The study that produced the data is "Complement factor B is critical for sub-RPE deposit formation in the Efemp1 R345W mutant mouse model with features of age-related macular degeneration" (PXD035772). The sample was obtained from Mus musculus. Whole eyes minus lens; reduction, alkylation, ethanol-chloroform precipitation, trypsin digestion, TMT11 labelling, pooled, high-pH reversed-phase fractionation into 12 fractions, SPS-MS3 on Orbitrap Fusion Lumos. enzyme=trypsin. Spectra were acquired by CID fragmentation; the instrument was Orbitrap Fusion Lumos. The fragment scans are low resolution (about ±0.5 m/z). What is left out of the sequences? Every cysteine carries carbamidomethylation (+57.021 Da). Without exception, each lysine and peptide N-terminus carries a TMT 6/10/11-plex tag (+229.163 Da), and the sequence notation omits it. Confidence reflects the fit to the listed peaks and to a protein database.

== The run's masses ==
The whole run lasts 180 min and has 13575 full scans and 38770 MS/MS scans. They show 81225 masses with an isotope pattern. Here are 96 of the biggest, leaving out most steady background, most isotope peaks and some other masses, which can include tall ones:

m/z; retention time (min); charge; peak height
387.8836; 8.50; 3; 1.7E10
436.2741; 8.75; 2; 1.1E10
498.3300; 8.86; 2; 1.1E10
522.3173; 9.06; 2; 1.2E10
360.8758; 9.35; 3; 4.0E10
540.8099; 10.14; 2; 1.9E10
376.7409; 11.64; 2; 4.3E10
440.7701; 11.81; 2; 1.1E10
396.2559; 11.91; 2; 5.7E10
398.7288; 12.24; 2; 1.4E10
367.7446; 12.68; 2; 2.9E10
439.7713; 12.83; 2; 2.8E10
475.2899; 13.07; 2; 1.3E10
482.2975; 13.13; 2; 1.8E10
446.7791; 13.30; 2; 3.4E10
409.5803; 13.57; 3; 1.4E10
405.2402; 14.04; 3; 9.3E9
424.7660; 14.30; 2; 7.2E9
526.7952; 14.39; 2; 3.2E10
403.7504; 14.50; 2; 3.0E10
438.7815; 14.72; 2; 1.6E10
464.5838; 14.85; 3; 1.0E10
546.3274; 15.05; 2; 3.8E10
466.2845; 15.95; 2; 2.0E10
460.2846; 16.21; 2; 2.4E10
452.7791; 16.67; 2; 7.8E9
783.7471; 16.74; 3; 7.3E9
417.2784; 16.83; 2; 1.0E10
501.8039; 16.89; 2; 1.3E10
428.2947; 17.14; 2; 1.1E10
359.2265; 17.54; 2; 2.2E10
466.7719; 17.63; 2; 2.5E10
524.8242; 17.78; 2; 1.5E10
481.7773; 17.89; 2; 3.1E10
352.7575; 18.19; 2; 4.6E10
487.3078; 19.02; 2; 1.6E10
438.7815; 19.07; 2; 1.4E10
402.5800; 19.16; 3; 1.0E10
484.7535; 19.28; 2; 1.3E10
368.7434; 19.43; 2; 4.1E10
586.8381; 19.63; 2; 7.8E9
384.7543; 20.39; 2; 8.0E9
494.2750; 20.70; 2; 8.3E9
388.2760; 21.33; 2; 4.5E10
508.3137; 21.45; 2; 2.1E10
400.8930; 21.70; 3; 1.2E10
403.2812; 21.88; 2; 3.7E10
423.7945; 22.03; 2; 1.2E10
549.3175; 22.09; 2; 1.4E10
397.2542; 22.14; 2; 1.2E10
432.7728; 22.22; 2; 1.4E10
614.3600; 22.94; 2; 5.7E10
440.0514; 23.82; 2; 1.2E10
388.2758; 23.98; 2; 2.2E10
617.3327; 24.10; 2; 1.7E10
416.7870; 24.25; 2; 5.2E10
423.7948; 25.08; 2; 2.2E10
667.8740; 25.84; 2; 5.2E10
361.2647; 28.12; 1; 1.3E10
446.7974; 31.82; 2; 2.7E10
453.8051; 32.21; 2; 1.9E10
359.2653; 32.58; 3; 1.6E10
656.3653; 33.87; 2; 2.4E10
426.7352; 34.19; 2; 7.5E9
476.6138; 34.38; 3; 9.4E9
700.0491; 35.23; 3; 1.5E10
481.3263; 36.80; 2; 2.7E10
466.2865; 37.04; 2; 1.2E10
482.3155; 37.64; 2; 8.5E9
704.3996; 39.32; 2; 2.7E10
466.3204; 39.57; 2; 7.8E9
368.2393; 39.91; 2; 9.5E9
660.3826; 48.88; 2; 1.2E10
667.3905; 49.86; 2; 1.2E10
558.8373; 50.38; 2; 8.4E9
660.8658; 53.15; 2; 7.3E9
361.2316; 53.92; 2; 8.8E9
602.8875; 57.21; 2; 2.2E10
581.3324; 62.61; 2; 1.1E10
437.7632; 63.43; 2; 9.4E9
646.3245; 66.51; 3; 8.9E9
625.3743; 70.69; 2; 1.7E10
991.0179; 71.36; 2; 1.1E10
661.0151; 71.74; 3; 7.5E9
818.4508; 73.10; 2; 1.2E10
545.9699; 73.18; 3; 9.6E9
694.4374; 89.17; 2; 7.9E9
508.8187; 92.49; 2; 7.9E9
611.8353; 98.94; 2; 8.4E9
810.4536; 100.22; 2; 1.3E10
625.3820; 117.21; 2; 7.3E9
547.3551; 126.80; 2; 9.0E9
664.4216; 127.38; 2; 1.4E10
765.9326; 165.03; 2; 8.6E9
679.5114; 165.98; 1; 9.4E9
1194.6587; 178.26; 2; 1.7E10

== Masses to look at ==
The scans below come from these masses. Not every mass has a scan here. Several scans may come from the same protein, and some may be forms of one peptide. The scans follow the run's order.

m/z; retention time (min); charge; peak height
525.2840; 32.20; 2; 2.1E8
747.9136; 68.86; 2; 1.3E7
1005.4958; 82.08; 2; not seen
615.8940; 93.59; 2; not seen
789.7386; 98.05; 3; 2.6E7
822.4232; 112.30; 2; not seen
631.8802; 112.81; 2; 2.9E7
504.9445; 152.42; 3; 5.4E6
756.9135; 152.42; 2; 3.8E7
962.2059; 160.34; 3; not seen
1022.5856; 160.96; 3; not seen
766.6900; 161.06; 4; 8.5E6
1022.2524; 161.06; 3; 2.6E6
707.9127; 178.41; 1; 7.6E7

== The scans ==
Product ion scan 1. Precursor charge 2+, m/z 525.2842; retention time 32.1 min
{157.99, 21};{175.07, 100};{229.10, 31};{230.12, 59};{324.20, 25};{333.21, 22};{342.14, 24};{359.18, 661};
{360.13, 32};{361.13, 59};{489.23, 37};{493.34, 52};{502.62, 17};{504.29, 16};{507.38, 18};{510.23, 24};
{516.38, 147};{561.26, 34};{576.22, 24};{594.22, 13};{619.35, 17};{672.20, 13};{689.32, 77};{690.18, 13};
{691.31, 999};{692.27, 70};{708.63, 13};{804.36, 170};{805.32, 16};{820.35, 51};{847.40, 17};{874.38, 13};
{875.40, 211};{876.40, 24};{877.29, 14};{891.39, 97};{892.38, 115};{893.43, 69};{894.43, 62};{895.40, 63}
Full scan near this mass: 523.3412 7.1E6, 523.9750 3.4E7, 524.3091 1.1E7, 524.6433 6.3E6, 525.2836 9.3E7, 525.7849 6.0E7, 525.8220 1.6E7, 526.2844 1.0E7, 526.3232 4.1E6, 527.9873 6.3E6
Sequence: MQSDLAR 99%
From: Periplakin (Ppl, Q9R269)
Annotated peaks:
m/z 691.31: b4
m/z 359.18: y3
m/z 875.40: b6
m/z 804.36: b5
m/z 516.38: prec-H2O(2+)
m/z 175.07: y1
m/z 689.32: y6
m/z 692.27: b4 iso1
m/z 361.13: b1
m/z 489.23: b2
m/z 561.26: y5
m/z 360.13: y3 iso1
m/z 229.10: y2-NH3
m/z 342.14: y3-NH3
m/z 876.40: b6 iso1
m/z 576.22: b3
m/z 333.21: a1
m/z 157.99: y1-NH3
m/z 805.32: b5 iso1
m/z 690.18: y6 iso1

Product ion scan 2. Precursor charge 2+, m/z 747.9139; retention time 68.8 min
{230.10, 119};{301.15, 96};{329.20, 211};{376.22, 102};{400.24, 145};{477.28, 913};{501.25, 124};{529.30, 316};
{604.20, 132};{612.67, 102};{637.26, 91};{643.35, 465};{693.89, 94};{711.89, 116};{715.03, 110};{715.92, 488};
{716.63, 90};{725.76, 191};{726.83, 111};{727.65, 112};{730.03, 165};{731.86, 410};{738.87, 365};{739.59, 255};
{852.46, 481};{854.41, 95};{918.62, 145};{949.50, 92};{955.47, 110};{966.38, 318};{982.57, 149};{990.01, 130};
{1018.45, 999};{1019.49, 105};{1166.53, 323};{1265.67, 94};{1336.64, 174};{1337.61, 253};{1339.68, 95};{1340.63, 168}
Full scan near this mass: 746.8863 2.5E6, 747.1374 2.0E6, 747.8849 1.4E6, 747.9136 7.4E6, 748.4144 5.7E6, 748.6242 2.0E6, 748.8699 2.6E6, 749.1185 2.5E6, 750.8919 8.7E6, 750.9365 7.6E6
Sequence: VAENPYDTK 99%
From: DNA excision repair protein ERCC-5 (Ercc5, P35689)
Annotated peaks:
m/z 1018.45: b7
m/z 477.28: y2
m/z 852.46: y5
m/z 643.35: b4
m/z 738.87: prec-H2O(2+)
m/z 1166.53: y8
m/z 966.38: y6
m/z 529.30: b3
m/z 329.20: b1
m/z 400.24: b2
m/z 501.25: a3
m/z 1019.49: b7 iso1
m/z 376.22: y1
m/z 301.15: a1
m/z 949.50: y6-NH3

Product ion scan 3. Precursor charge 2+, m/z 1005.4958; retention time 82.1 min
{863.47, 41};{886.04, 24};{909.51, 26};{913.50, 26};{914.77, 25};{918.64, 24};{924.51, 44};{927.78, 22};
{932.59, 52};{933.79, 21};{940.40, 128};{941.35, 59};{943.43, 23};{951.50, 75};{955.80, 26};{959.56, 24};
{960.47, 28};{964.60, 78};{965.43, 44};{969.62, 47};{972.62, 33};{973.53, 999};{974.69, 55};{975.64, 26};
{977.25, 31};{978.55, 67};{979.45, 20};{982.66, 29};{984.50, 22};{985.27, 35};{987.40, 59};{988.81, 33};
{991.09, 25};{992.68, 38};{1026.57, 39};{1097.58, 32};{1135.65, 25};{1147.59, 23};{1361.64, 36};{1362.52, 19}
Sequence: GM(ox)ATCFAYGQTGSGK 60%
From: Kinesin-like protein KIF2A (Kif2a, P28740) (or a close relative), if the peptide is right
Annotated peaks:
m/z 863.47: y7
m/z 1026.57: y8
m/z 1097.58: y9
m/z 913.50: b6
m/z 1147.59: b8
m/z 984.50: b7

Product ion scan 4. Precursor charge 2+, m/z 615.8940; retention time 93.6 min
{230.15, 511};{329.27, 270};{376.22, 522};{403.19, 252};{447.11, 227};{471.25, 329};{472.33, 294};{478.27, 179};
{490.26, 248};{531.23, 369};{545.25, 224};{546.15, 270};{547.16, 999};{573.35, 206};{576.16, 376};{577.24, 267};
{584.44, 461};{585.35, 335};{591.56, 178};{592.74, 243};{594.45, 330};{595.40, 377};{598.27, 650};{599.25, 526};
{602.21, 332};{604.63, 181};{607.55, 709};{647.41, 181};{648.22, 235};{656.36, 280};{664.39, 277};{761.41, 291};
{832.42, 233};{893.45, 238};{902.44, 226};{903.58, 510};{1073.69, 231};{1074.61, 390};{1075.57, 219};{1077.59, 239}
Sequence: VAALAAEK 95%
From: Periplakin (Ppl, Q9R269)
Annotated peaks:
m/z 376.22: y1
m/z 584.44: b4
m/z 576.16: y3
m/z 471.25: b3
m/z 329.27: b1
m/z 902.44: y7
m/z 647.41: y4

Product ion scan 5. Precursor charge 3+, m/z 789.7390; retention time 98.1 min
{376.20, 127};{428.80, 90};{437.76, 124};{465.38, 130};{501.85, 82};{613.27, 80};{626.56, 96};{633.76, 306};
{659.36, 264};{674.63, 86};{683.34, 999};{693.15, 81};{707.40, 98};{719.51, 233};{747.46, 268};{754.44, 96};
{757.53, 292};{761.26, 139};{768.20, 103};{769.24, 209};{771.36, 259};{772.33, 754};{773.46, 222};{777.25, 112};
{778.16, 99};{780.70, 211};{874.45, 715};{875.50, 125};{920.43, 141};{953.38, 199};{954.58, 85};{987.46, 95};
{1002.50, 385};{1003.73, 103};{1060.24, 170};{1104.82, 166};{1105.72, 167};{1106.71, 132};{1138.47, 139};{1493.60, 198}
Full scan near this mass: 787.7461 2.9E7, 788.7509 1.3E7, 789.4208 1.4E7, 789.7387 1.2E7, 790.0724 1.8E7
Sequence: SEGDTAYGQQVQPNTWK 99%
From: Lipoma-preferred partner homolog (Lpp, Q8BFW7)
Annotated peaks:
m/z 683.34: b11(2+)
m/z 772.33: b6-H2O
m/z 874.45: y5
m/z 1002.50: y6
m/z 633.76: b10(2+)
m/z 747.46: b12(2+)
m/z 773.46: b6-H2O iso1
m/z 953.38: b7
m/z 1493.60: b12
m/z 1138.47: b9
m/z 376.20: y1
m/z 437.76: y5(2+)
m/z 777.25: y4
m/z 987.46: b16-H2O(2+)
m/z 954.58: b7 iso1
m/z 501.85: y6(2+)

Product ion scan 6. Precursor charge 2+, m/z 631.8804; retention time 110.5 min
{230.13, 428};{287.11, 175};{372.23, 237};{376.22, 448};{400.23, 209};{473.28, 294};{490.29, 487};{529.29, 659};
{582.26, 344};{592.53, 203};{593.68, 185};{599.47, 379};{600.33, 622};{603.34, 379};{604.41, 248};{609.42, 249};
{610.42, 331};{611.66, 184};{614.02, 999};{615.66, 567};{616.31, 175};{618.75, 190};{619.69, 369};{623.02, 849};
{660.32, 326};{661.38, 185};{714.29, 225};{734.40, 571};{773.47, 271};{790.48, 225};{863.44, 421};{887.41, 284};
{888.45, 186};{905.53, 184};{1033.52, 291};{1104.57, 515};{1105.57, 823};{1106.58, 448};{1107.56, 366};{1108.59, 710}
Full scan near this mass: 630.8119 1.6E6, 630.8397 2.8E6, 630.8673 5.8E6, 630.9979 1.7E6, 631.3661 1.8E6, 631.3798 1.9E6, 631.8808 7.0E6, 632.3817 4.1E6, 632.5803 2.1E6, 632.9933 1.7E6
Sequence: GIEMLNK 99%
From: Inter-alpha-trypsin inhibitor heavy chain H3 (Itih3, Q61704)
Annotated peaks:
m/z 623.02: prec-H2O(2+)
m/z 529.29: b3
m/z 734.40: y4
m/z 490.29: y2
m/z 376.22: y1
m/z 863.44: y5
m/z 603.34: y3
m/z 660.32: b4
m/z 473.28: y2-NH3
m/z 887.41: b6
m/z 773.47: b5
m/z 372.23: a2
m/z 400.23: b2
m/z 888.45: b6 iso1
m/z 661.38: b4 iso1
m/z 287.11: b1

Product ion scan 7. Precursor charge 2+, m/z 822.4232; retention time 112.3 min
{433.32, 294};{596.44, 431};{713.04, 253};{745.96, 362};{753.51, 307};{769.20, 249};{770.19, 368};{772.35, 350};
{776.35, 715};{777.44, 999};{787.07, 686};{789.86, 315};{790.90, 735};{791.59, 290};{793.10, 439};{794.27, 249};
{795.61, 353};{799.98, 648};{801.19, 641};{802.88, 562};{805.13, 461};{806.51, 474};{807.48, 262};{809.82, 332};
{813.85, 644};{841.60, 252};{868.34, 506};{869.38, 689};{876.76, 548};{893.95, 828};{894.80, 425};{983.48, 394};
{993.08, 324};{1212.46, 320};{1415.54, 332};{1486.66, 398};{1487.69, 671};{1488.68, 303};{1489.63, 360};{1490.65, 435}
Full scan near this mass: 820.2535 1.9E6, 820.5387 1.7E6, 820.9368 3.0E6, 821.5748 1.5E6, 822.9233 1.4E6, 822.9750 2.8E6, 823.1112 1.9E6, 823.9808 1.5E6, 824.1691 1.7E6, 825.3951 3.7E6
Sequence: unassigned

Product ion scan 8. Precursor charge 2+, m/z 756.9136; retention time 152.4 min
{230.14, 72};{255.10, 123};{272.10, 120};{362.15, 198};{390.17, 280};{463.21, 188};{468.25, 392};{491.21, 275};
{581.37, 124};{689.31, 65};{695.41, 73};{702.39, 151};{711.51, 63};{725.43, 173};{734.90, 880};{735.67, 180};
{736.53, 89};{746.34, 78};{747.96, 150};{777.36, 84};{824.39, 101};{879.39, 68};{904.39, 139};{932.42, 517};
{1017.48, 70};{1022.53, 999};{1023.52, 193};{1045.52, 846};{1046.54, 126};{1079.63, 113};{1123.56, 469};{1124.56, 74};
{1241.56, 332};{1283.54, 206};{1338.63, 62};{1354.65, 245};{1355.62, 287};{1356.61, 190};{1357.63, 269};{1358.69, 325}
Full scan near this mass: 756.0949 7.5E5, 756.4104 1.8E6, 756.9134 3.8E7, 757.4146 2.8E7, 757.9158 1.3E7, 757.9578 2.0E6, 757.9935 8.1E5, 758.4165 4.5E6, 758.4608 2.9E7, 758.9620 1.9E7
Sequence: CTPTGWIPVPR 99%
From: Complement factor H (Cfh, P06909)
Annotated peaks:
m/z 1022.53: y9
m/z 1045.52: b7
m/z 932.42: b6
m/z 1123.56: y10
m/z 468.25: y4
m/z 1241.56: b9
m/z 390.17: b1
m/z 491.21: b2
m/z 362.15: a1
m/z 1023.52: y9 iso1
m/z 463.21: a2
m/z 747.96: prec-H2O(2+)
m/z 904.39: a6
m/z 1046.54: b7 iso1
m/z 581.37: y5
m/z 255.10: y2-NH3
m/z 272.10: y2
m/z 824.39: y7
m/z 746.34: b5
m/z 1017.48: a7
m/z 689.31: b4
m/z 1338.63: b10

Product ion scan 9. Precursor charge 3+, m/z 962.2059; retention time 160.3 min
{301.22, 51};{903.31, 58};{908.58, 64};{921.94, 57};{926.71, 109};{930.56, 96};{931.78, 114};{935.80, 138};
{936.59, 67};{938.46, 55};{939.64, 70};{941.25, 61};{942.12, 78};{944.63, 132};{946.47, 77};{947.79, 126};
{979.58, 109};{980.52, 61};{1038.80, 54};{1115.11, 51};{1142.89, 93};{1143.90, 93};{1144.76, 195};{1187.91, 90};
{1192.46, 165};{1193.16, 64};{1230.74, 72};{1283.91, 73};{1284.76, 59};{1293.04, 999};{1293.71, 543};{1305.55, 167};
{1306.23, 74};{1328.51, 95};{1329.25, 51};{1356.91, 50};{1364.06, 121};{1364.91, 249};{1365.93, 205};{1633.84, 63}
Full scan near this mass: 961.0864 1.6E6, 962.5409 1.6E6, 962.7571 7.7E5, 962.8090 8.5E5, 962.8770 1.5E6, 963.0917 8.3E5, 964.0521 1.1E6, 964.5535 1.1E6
Sequence: APLSPSLNSRPSPISATPPALVPETR 90%
From: F-box only protein 42 (Fbxo42, Q6PDJ6)
Annotated peaks:
m/z 1293.04: y25(2+)
m/z 1305.55: b24(2+)
m/z 1192.46: b22(2+)
m/z 944.63: b17-H2O(2+)
m/z 979.58: y9
m/z 1143.90: y22(2+)
m/z 1142.89: b21(2+)
m/z 1187.91: y23(2+)
m/z 1283.91: y25-H2O(2+)
m/z 980.52: y9 iso1
m/z 903.31: b16(2+)
m/z 938.46: y18(2+)
m/z 301.22: b1

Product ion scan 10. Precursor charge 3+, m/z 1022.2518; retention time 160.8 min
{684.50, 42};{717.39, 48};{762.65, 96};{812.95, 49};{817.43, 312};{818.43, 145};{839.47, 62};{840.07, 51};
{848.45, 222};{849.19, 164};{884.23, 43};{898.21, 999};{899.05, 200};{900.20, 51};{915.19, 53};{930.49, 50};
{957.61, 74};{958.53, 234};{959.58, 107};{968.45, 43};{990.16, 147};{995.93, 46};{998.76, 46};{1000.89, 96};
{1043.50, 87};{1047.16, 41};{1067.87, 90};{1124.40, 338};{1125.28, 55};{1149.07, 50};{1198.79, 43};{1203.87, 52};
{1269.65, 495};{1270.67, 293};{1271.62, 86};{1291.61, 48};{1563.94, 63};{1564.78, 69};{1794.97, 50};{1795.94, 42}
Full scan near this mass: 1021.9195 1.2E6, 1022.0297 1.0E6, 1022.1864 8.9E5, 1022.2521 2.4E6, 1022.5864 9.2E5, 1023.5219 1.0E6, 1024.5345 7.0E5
Sequence: KTPATPSPEGVTAVPLEIPPCSK as its M+1 isotope 90%
From: Nascent polypeptide-associated complex subunit alpha, muscle-specific form (Naca, P70670)
Annotated peaks:
m/z 898.21: b14(2+)
m/z 1269.65: y9
m/z 1124.40: b18(2+)
m/z 817.43: y5
m/z 1270.67: y9 iso1
m/z 848.45: b13(2+)
m/z 849.19: y14(2+)
m/z 818.43: y5 iso1
m/z 762.65: b11(2+)
m/z 1067.87: b17(2+)
m/z 957.61: b5
m/z 1794.97: b14
m/z 930.49: y6
m/z 812.95: b12(2+)
m/z 684.50: b9(2+)
m/z 1795.94: b14 iso1

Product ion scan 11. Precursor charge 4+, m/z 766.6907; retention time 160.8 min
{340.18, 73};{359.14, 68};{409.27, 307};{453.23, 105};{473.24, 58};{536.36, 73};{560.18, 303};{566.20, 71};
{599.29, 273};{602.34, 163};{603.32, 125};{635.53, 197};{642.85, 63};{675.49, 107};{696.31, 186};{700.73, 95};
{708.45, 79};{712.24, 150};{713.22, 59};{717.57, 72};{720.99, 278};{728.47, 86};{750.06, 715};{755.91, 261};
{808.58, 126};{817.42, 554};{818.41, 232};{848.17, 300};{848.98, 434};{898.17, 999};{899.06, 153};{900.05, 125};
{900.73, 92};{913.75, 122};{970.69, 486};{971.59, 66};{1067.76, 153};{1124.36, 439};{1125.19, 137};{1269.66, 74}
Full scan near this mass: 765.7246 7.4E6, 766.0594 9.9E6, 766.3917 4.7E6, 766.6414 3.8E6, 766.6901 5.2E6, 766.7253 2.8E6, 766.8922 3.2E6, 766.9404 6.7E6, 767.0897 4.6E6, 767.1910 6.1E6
Sequence: KTPATPSPEGVTAVPLEIPPCSK 90%
From: Nascent polypeptide-associated complex subunit alpha, muscle-specific form (Naca, P70670)
Annotated peaks:
m/z 898.17: b14(2+)
m/z 817.42: y5
m/z 1124.36: b18(2+)
m/z 409.27: y5(2+)
m/z 848.17: b13(2+)
m/z 818.41: y5 iso1
m/z 635.53: y9(2+)
m/z 1067.76: b17(2+)
m/z 913.75: y15(2+)
m/z 1269.66: y9
m/z 359.14: y1-NH3

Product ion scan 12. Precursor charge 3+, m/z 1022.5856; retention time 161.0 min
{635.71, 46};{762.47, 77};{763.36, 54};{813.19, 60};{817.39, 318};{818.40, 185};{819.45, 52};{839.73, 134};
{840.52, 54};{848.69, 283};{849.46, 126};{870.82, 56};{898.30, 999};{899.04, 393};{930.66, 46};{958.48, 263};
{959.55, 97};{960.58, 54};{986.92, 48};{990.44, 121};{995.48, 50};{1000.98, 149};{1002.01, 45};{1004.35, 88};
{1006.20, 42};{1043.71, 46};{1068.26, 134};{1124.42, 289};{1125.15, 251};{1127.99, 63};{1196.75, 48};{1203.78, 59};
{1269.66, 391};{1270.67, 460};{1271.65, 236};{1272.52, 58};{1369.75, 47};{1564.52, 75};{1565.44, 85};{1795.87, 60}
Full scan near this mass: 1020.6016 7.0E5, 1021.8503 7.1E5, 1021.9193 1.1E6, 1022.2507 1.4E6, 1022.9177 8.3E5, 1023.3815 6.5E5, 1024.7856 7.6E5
Sequence: KTPATPSPEGVTAVPLEIPPCSK as its M+2 isotope 90%
From: Nascent polypeptide-associated complex subunit alpha, muscle-specific form (Naca, P70670)
Annotated peaks:
m/z 898.30: b14(2+)
m/z 1269.66: y9
m/z 817.39: y5
m/z 1124.42: b18(2+)
m/z 848.69: b13(2+)
m/z 818.40: y5 iso1
m/z 839.73: b13-H2O(2+) or b4-NH3
m/z 813.19: b12(2+)
m/z 930.66: y6

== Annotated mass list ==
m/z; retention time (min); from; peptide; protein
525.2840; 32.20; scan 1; MQSDLAR; Ppl
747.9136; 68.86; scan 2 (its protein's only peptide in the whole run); VAENPYDTK; Ercc5 (rests on one peptide)
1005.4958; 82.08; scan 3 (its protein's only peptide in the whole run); GM(ox)ATCFAYGQTGSGK (uncertain); Kif2a (or a close relative), if the peptide is right (rests on one peptide)
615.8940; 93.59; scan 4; VAALAAEK; Ppl
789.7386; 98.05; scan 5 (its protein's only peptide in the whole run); SEGDTAYGQQVQPNTWK; Lpp (rests on one peptide)
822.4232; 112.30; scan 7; unlabelled; -
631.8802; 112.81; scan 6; GIEMLNK; Itih3
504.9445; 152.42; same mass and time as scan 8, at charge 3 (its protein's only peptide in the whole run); CTPTGWIPVPR; Cfh (rests on one peptide)
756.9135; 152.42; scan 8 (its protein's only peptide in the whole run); CTPTGWIPVPR; Cfh (rests on one peptide)
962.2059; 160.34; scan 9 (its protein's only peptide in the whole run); APLSPSLNSRPSPISATPPALVPETR; Fbxo42 (rests on one peptide)
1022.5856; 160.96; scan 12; KTPATPSPEGVTAVPLEIPPCSK as its M+2 isotope; Naca
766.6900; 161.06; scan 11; KTPATPSPEGVTAVPLEIPPCSK; Naca
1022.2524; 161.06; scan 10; KTPATPSPEGVTAVPLEIPPCSK as its M+1 isotope; Naca
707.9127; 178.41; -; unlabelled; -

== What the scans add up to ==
- Scans 1 and 4: 2 peptides of Periplakin (Ppl, Q9R269). These scans cover residues 52-58 and 1036-1043 of its 1755 residues.